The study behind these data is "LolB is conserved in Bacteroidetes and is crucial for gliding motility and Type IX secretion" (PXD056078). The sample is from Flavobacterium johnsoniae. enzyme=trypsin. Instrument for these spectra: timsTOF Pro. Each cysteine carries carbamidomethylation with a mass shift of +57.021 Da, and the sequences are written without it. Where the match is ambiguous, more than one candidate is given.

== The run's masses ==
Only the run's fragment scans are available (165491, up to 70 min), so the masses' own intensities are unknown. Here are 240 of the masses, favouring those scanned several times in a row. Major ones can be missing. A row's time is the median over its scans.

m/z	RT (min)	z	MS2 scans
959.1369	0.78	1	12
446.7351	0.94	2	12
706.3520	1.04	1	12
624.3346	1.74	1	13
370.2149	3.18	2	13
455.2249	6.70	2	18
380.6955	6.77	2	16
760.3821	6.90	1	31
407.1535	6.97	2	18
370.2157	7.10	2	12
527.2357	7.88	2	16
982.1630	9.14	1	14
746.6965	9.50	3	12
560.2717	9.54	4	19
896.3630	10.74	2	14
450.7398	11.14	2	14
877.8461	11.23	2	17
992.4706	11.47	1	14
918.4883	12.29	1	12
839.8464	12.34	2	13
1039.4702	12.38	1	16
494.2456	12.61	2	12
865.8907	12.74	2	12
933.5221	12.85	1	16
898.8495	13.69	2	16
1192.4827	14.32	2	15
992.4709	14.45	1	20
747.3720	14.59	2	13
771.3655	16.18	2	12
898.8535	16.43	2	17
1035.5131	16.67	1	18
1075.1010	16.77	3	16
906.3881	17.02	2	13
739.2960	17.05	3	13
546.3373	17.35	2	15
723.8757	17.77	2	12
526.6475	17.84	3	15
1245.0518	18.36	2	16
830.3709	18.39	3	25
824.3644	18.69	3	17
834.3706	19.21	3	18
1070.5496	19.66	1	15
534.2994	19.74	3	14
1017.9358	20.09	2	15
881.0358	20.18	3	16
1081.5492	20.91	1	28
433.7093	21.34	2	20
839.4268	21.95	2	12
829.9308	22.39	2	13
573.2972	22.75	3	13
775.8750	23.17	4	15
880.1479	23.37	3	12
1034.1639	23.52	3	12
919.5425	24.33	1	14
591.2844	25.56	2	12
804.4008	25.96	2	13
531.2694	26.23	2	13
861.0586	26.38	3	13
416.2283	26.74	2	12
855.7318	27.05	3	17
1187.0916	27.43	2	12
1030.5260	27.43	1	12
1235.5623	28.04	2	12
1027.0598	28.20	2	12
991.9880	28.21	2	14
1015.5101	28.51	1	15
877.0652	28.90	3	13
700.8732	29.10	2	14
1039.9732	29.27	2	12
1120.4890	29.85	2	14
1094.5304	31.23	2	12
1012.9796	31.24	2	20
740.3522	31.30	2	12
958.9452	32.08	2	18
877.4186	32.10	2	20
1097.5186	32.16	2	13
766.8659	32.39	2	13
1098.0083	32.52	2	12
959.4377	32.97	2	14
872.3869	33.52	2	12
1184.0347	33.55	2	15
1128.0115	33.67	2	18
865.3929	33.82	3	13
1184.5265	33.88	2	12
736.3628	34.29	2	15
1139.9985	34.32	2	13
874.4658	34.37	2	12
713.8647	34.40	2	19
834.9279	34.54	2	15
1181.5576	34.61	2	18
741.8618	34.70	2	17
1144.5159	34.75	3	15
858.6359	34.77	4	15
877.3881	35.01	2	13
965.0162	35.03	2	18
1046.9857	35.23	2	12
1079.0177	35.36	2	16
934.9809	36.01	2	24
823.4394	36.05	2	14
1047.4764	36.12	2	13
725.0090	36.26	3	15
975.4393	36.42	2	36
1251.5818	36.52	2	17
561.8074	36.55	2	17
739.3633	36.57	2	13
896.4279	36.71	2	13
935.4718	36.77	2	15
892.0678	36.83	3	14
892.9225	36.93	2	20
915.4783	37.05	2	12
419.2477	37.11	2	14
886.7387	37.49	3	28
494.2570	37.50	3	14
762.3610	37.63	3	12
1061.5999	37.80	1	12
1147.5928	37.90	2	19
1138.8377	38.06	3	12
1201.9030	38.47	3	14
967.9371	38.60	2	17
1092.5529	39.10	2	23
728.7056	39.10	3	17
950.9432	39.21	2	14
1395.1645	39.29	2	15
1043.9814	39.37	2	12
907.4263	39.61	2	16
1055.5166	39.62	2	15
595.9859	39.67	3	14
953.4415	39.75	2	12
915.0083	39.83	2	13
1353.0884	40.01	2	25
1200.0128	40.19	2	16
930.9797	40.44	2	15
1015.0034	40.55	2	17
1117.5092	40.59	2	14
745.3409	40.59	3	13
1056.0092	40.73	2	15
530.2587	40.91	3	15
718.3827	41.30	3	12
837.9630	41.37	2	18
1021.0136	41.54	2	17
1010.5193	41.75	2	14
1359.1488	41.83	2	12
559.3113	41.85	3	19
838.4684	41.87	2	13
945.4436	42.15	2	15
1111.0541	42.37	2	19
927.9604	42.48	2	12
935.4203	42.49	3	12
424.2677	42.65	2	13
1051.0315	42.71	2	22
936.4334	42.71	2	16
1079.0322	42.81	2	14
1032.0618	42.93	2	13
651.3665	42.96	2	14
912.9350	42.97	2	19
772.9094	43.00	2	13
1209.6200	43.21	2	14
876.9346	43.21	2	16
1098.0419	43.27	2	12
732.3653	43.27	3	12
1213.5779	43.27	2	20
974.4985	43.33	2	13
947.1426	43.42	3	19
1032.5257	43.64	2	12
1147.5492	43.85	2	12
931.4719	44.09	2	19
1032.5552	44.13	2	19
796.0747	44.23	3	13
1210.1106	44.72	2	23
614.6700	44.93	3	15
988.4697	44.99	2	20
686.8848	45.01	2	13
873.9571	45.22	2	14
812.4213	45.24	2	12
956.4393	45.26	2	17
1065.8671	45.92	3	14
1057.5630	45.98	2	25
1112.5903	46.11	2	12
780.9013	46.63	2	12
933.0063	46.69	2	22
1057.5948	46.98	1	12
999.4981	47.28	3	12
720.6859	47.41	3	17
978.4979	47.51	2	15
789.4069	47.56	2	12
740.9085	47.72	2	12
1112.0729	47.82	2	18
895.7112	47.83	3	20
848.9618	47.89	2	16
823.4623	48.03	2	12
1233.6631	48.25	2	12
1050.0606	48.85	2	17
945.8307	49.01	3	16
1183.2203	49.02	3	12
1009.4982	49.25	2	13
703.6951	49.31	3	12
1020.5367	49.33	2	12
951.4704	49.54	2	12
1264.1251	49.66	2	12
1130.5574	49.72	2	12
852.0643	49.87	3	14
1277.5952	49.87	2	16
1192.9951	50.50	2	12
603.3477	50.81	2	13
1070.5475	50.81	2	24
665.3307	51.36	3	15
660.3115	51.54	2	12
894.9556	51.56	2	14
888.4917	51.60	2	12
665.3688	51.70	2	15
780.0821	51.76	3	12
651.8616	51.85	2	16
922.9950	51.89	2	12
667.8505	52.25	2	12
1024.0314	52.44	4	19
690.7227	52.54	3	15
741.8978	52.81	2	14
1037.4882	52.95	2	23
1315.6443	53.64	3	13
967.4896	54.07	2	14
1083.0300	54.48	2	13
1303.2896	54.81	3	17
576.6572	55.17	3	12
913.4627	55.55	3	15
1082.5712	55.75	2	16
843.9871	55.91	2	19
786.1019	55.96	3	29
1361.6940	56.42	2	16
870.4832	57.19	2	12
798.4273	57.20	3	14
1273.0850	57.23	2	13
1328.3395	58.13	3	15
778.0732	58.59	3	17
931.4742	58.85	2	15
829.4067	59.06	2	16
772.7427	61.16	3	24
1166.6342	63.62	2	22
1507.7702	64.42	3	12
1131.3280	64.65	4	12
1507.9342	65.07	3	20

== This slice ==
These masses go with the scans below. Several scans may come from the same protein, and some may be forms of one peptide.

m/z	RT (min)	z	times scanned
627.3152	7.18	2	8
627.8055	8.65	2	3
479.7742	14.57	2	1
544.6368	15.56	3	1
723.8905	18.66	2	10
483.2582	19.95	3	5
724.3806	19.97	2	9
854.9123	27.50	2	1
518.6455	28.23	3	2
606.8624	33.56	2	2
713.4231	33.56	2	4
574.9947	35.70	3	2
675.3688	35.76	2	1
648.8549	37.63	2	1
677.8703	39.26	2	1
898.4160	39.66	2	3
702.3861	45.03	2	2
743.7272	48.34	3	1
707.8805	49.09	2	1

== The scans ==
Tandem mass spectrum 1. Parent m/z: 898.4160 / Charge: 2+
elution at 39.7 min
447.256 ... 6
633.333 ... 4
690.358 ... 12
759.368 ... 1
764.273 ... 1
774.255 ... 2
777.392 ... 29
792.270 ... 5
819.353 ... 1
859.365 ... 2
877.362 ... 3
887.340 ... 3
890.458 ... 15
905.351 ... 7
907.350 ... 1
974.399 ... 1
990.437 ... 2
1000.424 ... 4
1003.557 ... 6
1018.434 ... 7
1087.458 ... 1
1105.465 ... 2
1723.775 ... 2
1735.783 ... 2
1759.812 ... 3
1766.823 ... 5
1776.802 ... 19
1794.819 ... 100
Hits: unassigned

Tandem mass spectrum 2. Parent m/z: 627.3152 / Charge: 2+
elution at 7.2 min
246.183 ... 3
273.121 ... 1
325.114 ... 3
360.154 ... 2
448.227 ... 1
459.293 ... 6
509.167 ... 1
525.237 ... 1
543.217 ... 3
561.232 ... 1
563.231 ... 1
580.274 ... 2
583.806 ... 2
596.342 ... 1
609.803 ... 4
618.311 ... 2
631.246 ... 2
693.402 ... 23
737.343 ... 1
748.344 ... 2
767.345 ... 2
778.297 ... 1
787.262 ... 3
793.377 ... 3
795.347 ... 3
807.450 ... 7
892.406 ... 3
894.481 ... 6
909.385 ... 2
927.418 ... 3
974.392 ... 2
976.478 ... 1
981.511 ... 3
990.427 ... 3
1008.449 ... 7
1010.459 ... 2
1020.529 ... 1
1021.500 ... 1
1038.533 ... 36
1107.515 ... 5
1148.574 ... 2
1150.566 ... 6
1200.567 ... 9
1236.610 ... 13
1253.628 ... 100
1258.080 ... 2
Hits:
1. SQGSSNPHNVVK [high]
Ion assignments: 246.183 = y2 | 273.121 = b3 | 360.154 = b4 | 459.293 = y4 | 543.217 = b6-H2O | 561.232 = b6 | 583.806 = y11++ | 596.342 = y5 | 618.311 = p-H2O++ | 693.402 = y6 | 767.345 = a8 | 778.297 = b8-NH3 | 795.347 = b8 | 807.450 = y7 | 894.481 = y8 | 909.385 = b9 | 981.511 = y9 | 990.427 = b10-H2O | 1008.449 = b10 | 1020.529 = y10-H2O | 1021.500 = y10-NH3 | 1038.533 = y10 | 1107.515 = b11 | 1148.574 = y11-H2O | 1253.628 = p

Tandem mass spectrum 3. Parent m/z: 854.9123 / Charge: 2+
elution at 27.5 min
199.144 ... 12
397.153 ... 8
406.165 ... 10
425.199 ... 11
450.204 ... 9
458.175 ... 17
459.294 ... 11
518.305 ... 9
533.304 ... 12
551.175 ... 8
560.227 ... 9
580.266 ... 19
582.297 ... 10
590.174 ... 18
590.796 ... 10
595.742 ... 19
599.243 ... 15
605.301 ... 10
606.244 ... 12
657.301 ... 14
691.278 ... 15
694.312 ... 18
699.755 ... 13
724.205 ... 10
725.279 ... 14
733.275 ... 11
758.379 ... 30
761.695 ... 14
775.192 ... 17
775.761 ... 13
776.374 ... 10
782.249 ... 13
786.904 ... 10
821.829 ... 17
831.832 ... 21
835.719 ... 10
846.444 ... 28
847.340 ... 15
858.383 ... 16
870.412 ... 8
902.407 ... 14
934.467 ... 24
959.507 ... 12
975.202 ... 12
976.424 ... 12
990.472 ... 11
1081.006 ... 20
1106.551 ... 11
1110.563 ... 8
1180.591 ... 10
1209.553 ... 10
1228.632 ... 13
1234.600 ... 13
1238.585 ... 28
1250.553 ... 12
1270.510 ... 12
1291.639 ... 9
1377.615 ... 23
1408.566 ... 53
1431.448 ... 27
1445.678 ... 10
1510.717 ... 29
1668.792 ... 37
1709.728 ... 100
Hits:
1. VVFEETASGSAGDQIAK [fairly high]
Ion assignments: 199.144 = b2 | 459.294 = y4 | 758.379 = b7-H2O | 776.374 = b7 | 846.444 = y9 | 1234.600 = y13 | 1250.553 = b13 | 1510.717 = y15

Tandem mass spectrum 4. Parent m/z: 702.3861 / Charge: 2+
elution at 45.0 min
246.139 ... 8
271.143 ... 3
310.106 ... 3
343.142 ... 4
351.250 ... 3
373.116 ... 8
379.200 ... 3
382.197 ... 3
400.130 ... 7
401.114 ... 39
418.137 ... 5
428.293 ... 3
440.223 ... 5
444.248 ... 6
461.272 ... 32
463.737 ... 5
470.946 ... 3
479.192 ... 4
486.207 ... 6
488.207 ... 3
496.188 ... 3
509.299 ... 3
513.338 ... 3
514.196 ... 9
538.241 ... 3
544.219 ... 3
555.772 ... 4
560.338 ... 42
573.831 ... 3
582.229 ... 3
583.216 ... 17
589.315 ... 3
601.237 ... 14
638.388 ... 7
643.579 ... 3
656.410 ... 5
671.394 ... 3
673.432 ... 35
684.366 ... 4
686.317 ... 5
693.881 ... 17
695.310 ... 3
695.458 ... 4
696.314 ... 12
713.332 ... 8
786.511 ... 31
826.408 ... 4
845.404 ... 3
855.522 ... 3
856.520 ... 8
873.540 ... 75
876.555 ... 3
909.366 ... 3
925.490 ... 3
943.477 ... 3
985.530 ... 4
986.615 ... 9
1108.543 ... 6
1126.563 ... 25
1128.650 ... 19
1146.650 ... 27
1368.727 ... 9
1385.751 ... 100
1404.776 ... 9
Hits:
1. QECLSILVNSLK [high]
Ion assignments: 400.130 = b3-H2O | 401.114 = b3-NH3 | 418.137 = b3 | 444.248 = y4-NH3 | 461.272 = y4 | 514.196 = b4-NH3 | 560.338 = y5 | 573.831 = y10++ | 601.237 = b5-NH3 | 673.432 = y6 | 713.332 = b6-H2O | 786.511 = y7 | 826.408 = b7-H2O | 855.522 = y8-H2O | 856.520 = y8-NH3 | 873.540 = y8 | 925.490 = b8-H2O | 943.477 = b8 | 986.615 = y9 | 1126.563 = b10-H2O | 1128.650 = y10-H2O | 1146.650 = y10

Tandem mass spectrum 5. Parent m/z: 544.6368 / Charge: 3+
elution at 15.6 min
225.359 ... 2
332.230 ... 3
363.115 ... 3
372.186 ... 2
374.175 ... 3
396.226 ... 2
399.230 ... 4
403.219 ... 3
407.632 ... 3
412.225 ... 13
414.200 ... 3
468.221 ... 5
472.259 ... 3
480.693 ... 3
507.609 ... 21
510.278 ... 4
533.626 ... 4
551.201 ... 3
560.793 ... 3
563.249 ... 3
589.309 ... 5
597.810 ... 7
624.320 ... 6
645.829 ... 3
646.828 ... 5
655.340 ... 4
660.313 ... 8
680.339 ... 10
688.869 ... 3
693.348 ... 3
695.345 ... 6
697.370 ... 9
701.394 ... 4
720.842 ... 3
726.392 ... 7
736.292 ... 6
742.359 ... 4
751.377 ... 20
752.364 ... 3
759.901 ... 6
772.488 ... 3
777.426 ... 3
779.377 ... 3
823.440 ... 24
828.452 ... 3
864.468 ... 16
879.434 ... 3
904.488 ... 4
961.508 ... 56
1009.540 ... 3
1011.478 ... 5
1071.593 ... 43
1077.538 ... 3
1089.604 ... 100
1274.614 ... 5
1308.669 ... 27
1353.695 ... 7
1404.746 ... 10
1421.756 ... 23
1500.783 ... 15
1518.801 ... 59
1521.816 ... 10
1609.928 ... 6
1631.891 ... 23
Hits:
1. IPLNGQSVPHEQKGK [high]
Ion assignments: 332.230 = y3 | 372.186 = internal GQSV | 403.219 = y7-H2O++ | 412.225 = y7++ | 560.793 = y10-NH3++ | 589.309 = y11-NH3++ | 597.810 = y11++ | 645.829 = y12-H2O++ | 693.348 = b7-NH3 | 726.392 = y6 | 759.901 = y14++ | 823.440 = y7 | 904.488 = y8-H2O | 1009.540 = y9 | 1308.669 = y12 | 1404.746 = y13-NH3 | 1421.756 = y13 | 1500.783 = y14-H2O | 1518.801 = y14 | 1631.891 = p
Likely also present: KPIAGAYVDR [z=2] - 680.339 = y6 | 701.394 = b7 | 751.377 = y7 | 961.508 = y9

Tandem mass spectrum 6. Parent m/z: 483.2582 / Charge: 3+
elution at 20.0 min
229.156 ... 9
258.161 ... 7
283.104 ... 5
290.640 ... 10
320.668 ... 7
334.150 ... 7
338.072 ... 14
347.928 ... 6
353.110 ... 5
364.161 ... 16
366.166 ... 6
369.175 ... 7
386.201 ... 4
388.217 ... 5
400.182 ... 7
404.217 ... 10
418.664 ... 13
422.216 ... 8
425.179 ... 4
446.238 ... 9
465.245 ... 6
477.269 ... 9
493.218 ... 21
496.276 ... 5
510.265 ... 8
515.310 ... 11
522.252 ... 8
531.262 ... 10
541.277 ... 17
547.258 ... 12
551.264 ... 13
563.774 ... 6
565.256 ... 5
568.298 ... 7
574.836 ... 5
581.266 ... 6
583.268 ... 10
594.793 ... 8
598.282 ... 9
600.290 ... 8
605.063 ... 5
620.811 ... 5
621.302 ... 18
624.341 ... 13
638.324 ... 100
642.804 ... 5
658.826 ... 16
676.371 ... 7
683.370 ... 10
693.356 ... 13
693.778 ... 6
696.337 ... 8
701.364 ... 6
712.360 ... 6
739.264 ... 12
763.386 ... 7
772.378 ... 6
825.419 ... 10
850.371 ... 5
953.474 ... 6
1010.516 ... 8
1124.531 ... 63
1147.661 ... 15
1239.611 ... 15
Hits:
1. IPLN(+0.98)GQSVPHEQK [medium]
2. IPLNGQ(+0.98)SVPHEQK [very low]
Ion assignments for the leading candidate: 364.161 = internal PHE | 386.201 = y3-H2O | 404.217 = y3 | 496.276 = b5 | 541.277 = y4 | 598.282 = internal PLN(+0.98)GQS | 621.302 = y5-NH3 | 624.341 = b6 | 638.324 = y5 | 642.804 = b12-NH3++ | 658.826 = y12-H2O++ | 693.356 = b7-H2O | 1124.531 = y10

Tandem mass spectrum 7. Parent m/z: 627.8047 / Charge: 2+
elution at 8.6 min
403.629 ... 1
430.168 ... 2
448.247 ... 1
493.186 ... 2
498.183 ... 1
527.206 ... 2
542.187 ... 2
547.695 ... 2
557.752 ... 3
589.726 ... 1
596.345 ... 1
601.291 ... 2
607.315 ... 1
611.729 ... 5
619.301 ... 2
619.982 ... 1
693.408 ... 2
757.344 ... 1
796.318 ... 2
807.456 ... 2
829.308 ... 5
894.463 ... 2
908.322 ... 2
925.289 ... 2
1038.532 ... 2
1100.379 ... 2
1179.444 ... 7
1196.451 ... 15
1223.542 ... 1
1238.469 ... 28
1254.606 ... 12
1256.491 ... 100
Relative to scan 2, this peptide measures about 0.98 Da heavier. The peaks in common include that scan's y5, y6, y7, y8 and y10. Moved by the same mass: that scan's b8 to 796.318.
Hits:
1. SQ(+0.98)GSSNPHNVVK [fairly high]
Ion assignments: 596.345 = y5 | 619.301 = p-NH3++ | 693.408 = y6 | 796.318 = b8 | 807.456 = y7 | 894.463 = y8 | 1038.532 = y10 | 1254.606 = p

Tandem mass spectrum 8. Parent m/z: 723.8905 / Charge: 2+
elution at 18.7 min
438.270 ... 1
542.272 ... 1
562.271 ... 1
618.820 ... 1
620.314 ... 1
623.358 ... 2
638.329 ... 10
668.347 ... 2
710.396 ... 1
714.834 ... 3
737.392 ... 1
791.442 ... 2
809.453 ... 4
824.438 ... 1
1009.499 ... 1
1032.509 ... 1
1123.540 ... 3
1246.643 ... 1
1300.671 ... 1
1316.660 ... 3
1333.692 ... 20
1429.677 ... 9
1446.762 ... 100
Relative to scan 5, the neutral mass is about 185.12 Da lighter. Shifted by that mass: scan 5's y7 to 638.329 (y5 here), y12 to 1123.540 (y10 here), y14 to 1333.692 (y12 here).
Hits:
1. IPLNGQSVPHEQK [high]
Ion assignments: 438.270 = b4 | 562.271 = y10++ | 618.820 = y11++ | 620.314 = y5-H2O | 623.358 = b6 | 638.329 = y5 | 710.396 = b7 | 737.392 = y6 | 791.442 = b8-H2O | 809.453 = b8 | 824.438 = y7 | 1009.499 = y9 | 1123.540 = y10 | 1300.671 = b12 | 1316.660 = y12-NH3 | 1333.692 = y12

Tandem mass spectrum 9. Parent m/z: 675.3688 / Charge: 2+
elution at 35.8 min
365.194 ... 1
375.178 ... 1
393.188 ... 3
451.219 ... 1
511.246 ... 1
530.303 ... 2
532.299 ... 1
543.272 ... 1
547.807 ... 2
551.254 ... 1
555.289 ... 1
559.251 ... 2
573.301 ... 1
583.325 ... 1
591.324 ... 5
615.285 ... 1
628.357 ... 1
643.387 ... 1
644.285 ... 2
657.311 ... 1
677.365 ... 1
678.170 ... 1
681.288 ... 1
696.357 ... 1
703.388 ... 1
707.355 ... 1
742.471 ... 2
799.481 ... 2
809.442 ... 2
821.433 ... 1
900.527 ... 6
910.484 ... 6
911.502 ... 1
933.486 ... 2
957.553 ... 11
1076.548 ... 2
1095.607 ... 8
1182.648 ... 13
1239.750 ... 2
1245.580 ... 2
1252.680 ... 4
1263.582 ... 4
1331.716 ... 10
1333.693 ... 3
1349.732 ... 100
Hits:
1. PASHGTGVIAGGAVR [high]
Ion assignments: 365.194 = a4 | 375.178 = b4-H2O | 393.188 = b4 | 530.303 = y6 | 547.807 = y12++ | 551.254 = b6 | 591.324 = y13++ | 643.387 = y7 | 707.355 = b8 | 799.481 = y9 | 900.527 = y10 | 957.553 = y11 | 1076.548 = b13 | 1252.680 = y14 | 1349.732 = p

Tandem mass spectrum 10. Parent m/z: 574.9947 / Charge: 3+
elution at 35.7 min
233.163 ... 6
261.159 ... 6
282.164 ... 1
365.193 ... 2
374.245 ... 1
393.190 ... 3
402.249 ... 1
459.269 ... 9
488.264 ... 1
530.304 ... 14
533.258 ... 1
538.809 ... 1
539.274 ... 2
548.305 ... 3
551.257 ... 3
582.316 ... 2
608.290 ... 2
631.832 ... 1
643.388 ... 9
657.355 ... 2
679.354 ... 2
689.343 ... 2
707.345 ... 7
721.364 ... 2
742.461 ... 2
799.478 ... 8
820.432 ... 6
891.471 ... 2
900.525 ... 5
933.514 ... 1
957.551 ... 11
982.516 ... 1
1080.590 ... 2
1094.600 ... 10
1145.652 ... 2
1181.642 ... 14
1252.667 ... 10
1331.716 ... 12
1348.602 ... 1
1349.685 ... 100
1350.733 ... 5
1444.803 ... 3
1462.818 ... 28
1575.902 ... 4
Against scan 9, the neutral mass is about 373.24 Da heavier. Recurring here: scan 9's y6, y7, y9, y10, y11 and y14. Shifted by that mass: scan 9's b8 to 1080.590 (b11 here).
Hits:
1. FLIPASHGTGVIAGGAVR [high]
Ion assignments: 233.163 = a2 | 261.159 = b2 | 374.245 = b3 | 393.190 = internal PASH | 402.249 = y4 | 459.269 = y5 | 530.304 = y6 | 538.809 = y12-H2O++ | 551.257 = internal PASHGT | 582.316 = y13-H2O++ | 643.388 = y7 | 742.461 = y8 | 799.478 = y9 | 900.525 = y10 | 957.551 = y11 | 1080.590 = b11 | 1094.600 = y12 | 1181.642 = y13 | 1252.667 = y14 | 1331.716 = y15-H2O | 1444.803 = y16-H2O | 1462.818 = y16 | 1575.902 = y17

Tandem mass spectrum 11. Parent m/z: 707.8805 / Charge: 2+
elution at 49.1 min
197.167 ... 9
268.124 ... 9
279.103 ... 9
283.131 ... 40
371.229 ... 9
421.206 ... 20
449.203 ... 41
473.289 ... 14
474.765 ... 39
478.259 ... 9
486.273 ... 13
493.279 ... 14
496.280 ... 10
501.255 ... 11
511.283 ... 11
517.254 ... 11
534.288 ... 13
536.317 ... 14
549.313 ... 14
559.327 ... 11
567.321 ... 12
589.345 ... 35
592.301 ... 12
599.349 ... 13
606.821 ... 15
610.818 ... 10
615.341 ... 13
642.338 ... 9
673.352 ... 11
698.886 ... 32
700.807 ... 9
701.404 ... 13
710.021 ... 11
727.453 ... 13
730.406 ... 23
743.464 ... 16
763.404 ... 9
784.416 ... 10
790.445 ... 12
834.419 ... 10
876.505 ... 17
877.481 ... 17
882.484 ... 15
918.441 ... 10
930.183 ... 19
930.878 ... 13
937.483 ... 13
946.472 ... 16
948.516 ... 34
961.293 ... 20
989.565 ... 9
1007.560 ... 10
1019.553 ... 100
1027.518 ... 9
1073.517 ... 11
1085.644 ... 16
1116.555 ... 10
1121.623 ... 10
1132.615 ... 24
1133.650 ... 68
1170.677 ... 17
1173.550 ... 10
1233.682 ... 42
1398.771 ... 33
Hits:
1. IKEYPVFAALTY [high]
Ion assignments: 283.131 = y2 | 371.229 = b3 | 421.206 = internal KEY | 474.765 = b8++ | 486.273 = internal PVFAA | 534.288 = b4 | 599.349 = internal PVFAAL | 642.338 = y11-H2O++ | 698.886 = p-H2O++ | 730.406 = b6 | 784.416 = y7 | 877.481 = b7 | 948.516 = b8 | 1019.553 = b9 | 1233.682 = b11

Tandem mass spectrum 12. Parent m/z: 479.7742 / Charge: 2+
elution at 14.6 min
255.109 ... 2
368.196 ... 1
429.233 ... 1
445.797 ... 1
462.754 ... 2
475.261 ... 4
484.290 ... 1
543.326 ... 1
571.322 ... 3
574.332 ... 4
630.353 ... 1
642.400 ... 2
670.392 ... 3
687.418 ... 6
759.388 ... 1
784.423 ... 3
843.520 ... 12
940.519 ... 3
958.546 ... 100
Hits:
1. DRLVSVNR [high]
Ion assignments: 255.109 = b2-NH3 | 368.196 = b3-NH3 | 475.261 = y4 | 484.290 = b4 | 543.326 = a5 | 571.322 = b5 | 574.332 = y5 | 642.400 = a6 | 670.392 = b6 | 687.418 = y6 | 843.520 = y7 | 958.546 = p

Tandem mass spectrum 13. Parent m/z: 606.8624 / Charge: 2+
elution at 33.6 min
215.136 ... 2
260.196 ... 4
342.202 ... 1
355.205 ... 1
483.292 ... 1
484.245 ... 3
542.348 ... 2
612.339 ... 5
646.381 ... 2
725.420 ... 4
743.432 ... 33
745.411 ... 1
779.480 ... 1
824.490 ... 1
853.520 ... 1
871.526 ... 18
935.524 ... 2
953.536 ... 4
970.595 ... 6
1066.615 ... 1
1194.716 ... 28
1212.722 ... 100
Hits:
1. ELVKPSGLELK [high]
Ion assignments: 215.136 = a2 | 260.196 = y2 | 342.202 = b3 | 484.245 = internal PSGLE | 542.348 = y10++ | 646.381 = y6 | 725.420 = y7-H2O | 743.432 = y7 | 824.490 = b8 | 853.520 = y8-H2O | 871.526 = y8 | 935.524 = b9-H2O | 953.536 = b9 | 970.595 = y9 | 1066.615 = b10 | 1212.722 = p

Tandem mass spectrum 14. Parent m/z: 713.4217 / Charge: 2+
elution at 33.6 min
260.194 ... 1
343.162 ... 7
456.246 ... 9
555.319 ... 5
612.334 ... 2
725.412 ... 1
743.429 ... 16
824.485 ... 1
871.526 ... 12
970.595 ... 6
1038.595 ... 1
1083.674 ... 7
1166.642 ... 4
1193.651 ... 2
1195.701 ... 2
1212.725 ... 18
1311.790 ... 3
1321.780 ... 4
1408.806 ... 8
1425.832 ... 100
Compared with scan 13, this peptide measures about 213.12 Da heavier. The peaks in common include scan 13's y2, y7, y8 and y9. Moved by the same mass: that scan's b3 to 555.319 (b5 here), b9 to 1166.642 (b11 here).
Hits:
1. NVELVKPSGLELK [high]
Ion assignments: 260.194 = y2 | 343.162 = b3 | 456.246 = b4 | 555.319 = b5 | 743.429 = y7 | 871.526 = y8 | 970.595 = y9 | 1083.674 = y10 | 1166.642 = b11 | 1195.701 = y11-NH3 | 1212.725 = y11 | 1311.790 = y12 | 1425.832 = p

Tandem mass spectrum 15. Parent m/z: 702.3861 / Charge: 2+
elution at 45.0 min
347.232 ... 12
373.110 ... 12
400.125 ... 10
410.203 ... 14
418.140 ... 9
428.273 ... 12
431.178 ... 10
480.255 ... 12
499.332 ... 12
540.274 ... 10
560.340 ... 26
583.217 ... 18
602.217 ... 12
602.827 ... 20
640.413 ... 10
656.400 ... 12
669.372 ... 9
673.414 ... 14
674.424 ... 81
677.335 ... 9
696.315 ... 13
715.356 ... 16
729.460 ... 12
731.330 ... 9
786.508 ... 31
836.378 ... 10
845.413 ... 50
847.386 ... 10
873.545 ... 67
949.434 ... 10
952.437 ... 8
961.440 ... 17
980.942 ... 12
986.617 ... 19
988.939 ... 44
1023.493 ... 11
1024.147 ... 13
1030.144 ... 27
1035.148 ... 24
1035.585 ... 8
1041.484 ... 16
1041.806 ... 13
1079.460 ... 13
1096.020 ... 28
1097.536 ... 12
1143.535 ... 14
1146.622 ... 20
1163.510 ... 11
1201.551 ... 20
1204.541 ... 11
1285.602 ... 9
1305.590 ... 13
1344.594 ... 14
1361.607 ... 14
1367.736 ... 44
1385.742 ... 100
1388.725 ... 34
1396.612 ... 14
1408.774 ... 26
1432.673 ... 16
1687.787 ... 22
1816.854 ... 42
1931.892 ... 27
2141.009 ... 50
The same precursor as scan 4 and at about the same time. Shared peaks include scan 4's b3, y5, y7, y8 and y9.
Hits:
1. QECLSILVNSLK [high]
Ion assignments: 347.232 = y3 | 400.125 = b3-H2O | 418.140 = b3 | 428.273 = y8-H2O++ | 560.340 = y5 | 656.400 = y6-NH3 | 673.414 = y6 | 731.330 = b6 | 786.508 = y7 | 873.545 = y8 | 986.617 = y9

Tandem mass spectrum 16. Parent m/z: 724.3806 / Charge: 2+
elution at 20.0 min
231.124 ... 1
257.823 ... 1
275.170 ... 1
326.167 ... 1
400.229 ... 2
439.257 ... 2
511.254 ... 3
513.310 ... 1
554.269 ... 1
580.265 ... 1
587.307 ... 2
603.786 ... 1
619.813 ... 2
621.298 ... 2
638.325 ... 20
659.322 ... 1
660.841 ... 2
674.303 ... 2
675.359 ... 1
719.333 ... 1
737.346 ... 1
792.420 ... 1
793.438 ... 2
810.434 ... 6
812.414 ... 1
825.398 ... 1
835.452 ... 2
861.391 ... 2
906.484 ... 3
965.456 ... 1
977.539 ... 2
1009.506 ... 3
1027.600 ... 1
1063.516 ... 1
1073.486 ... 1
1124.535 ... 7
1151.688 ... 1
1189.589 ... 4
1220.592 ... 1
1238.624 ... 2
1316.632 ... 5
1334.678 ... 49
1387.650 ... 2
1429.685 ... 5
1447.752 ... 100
Compared with scan 8, the neutral mass is about 0.98 Da heavier. Shared peaks include that scan's y5 and y9. Shifted by that mass: that scan's b4 to 439.257, b8 to 810.434, y10 to 1124.535, y12 to 1334.678.
Hits:
1. IPLN(+0.98)GQSVPHEQK [medium]
Ion assignments: 275.170 = y2 | 439.257 = b4 | 511.254 = internal PLN(+0.98)GQ | 587.307 = b11++ | 621.298 = y5-NH3 | 638.325 = y5 | 659.322 = y12-NH3++ | 792.420 = b8-H2O | 810.434 = b8 | 1009.506 = y9 | 1124.535 = y10 | 1220.592 = y11-NH3 | 1334.678 = y12 | 1447.752 = p

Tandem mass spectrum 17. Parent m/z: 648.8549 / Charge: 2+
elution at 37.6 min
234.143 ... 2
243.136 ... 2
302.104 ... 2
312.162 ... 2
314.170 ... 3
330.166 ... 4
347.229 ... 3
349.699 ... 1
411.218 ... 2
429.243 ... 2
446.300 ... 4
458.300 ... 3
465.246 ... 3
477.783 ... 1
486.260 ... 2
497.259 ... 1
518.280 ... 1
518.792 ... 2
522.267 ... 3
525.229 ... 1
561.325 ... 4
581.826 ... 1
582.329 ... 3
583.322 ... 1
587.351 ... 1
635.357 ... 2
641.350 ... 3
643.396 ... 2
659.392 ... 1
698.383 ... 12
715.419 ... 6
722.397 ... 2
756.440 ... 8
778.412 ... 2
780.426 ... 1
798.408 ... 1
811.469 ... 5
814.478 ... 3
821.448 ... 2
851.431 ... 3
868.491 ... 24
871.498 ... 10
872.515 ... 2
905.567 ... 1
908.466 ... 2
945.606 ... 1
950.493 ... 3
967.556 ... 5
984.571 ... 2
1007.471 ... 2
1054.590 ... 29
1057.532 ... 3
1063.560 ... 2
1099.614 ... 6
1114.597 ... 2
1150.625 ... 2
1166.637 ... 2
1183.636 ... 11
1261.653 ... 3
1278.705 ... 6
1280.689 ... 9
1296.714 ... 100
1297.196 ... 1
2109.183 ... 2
Hits:
1. LESVGIHDVLSK [fairly high]
Ion assignments: 234.143 = y2 | 243.136 = b2 | 330.166 = b3 | 347.229 = y3 | 349.699 = y6++ | 411.218 = b4-H2O | 446.300 = y4 | 465.246 = internal IHDV | 486.260 = b5 | 518.792 = y10-H2O++ | 561.325 = y5 | 583.322 = y11-H2O++ | 698.383 = y6 | 811.469 = y7 | 851.431 = b8 | 868.491 = y8 | 950.493 = b9 | 967.556 = y9 | 1054.590 = y10 | 1063.560 = b10 | 1150.625 = b11 | 1183.636 = y11 | 1296.714 = p

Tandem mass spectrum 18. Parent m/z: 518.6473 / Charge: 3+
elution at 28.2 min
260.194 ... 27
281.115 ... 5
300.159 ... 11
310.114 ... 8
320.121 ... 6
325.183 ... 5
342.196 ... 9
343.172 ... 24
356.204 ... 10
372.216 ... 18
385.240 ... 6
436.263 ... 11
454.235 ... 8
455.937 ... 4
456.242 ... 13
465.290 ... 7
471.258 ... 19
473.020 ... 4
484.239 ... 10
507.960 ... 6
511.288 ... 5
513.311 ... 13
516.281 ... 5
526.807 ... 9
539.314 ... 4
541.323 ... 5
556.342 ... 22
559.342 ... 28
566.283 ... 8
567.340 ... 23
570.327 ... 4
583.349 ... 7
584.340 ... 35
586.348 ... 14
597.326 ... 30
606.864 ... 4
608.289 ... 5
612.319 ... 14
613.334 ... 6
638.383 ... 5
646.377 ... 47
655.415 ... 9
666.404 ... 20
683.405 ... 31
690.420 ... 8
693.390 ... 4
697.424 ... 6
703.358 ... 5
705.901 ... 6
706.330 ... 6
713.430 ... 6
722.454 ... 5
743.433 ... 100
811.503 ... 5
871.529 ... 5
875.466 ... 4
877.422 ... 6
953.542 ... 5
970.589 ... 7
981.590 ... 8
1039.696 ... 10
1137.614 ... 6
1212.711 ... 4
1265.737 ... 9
Compared with scan 14, the neutral mass is about 128.09 Da heavier. The peaks in common include that scan's y2, y7, y8, y9 and y11. Shifted by that mass: that scan's b3 to 471.258 (b4 here), b4 to 584.340 (b5 here), b5 to 683.405 (b6 here).
Hits:
1. KNVELVKPSGLELK [high]
Ion assignments: 260.194 = y2 | 325.183 = b3-NH3 | 372.216 = y7++ | 436.263 = y8++ | 454.235 = b4-NH3 | 456.242 = internal NVEL | 471.258 = b4 | 484.239 = internal PSGLE | 526.807 = b10++ | 556.342 = a5 | 559.342 = y5 | 583.349 = b11++ | 584.340 = b5 | 597.326 = internal PSGLEL | 606.864 = y11++ | 646.377 = y6 | 655.415 = a6 | 683.405 = b6 | 713.430 = y13++ | 743.433 = y7 | 811.503 = b7 | 871.529 = y8 | 970.589 = y9 | 1212.711 = y11

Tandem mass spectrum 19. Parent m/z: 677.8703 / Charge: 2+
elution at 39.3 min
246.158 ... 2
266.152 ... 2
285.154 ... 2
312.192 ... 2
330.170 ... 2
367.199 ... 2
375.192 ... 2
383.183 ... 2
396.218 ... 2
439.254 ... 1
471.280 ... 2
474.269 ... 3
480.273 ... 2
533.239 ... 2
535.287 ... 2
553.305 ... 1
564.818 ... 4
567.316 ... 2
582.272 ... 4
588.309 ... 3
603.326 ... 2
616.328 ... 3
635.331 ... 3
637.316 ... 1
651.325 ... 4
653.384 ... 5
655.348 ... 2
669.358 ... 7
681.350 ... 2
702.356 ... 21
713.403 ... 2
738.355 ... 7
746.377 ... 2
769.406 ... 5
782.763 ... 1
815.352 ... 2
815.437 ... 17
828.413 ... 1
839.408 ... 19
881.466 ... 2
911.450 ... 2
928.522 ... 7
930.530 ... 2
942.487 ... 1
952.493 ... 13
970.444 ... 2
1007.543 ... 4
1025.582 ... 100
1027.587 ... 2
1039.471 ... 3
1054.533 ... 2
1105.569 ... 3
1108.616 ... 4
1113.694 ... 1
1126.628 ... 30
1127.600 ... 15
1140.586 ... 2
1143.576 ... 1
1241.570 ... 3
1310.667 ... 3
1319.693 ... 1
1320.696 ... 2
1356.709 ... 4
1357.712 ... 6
Hits:
1. DITPLLNNVEAR [high]
Ion assignments: 246.158 = y2 | 312.192 = internal ITP | 330.170 = b3 | 375.192 = y3 | 474.269 = y4 | 588.309 = y5 | 653.384 = b6 | 669.358 = p-NH3++ | 702.356 = y6 | 815.437 = y7 | 881.466 = b8 | 928.522 = y8 | 1025.582 = y9 | 1108.616 = y10-H2O | 1126.628 = y10

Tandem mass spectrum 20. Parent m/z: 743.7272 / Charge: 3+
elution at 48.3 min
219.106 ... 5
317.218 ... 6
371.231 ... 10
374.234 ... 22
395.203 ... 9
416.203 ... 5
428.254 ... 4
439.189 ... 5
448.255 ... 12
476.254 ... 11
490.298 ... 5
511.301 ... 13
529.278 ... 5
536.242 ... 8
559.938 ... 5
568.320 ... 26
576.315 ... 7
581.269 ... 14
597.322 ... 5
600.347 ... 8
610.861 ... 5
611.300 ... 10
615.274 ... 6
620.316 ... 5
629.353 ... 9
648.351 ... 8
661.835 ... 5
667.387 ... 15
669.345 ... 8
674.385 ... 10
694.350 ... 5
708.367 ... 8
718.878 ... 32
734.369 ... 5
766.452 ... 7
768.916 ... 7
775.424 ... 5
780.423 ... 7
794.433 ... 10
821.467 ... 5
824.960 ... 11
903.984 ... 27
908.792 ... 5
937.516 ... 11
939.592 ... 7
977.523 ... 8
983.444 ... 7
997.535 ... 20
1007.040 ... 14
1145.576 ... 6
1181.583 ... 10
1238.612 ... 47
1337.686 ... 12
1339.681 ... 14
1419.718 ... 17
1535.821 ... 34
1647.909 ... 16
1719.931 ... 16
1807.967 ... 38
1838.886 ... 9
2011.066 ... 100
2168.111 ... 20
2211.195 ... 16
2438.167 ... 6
Hits:
1. AFGFSAIVVVGDENGVVGHGLGK [high]
Ion assignments: 317.218 = y3 | 371.231 = internal SAIV | 374.234 = y4 | 511.301 = y5 | 568.320 = y6 | 581.269 = b6 | 611.300 = y13-NH3++ | 667.387 = y7 | 669.345 = y14++ | 694.350 = b7 | 718.878 = y15++ | 766.452 = y8 | 775.424 = b8-H2O | 824.960 = y17++ | 903.984 = y19++ | 937.516 = y10 | 977.523 = y20++ | 997.535 = y21-NH3++ | 1181.583 = y12 | 1238.612 = y13 | 1337.686 = y14 | 1419.718 = y15-NH3 | 1535.821 = y16 | 1719.931 = y18 | 1838.886 = b19-NH3 | 2011.066 = y21

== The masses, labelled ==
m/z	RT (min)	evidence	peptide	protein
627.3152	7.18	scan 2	SQGSSNPHNVVK	rpsE
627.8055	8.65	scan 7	SQ(+0.98)GSSNPHNVVK	rpsE
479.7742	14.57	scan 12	DRLVSVNR	rpsE
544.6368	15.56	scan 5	IPLNGQSVPHEQKGK	rpsE
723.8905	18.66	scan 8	IPLNGQSVPHEQK	rpsE
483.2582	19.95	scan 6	IPLN(+0.98)GQSVPHEQK (site uncertain)	rpsE
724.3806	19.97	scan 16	IPLN(+0.98)GQSVPHEQK (uncertain)	rpsE, if the peptide is right
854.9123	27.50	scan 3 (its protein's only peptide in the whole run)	VVFEETASGSAGDQIAK	Sodium:dicarboxylate symporter (A5FJS7) (rests on one peptide)
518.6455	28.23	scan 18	KNVELVKPSGLELK	rpsE
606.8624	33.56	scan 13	ELVKPSGLELK	rpsE
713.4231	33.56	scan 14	NVELVKPSGLELK	rpsE
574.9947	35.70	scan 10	FLIPASHGTGVIAGGAVR	rpsE
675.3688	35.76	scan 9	PASHGTGVIAGGAVR	rpsE
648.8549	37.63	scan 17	LESVGIHDVLSK	rpsE
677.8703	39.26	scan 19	DITPLLNNVEAR	apt
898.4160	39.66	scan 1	unassigned	-
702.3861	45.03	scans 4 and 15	QECLSILVNSLK	apt
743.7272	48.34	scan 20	AFGFSAIVVVGDENGVVGHGLGK	rpsE
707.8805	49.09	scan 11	IKEYPVFAALTY	apt

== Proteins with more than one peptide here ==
- Scans 2, 5, 6, 7, 8, 9, 10, 12, 13, 14, 17, 18 and 20: 11 peptides of Small ribosomal subunit protein uS5 (rpsE, A0A1J7BX65). These scans cover residues 5-26, 36-58, 80-94, 101-118 and 121-144 of its 173 residues. Scan 16 may belong here too.
- Scans 4, 11, 15 and 19: 3 peptides of Adenine phosphoribosyltransferase (apt, A5FFL9). These scans cover residues 22-45 and 159-170 of its 170 residues.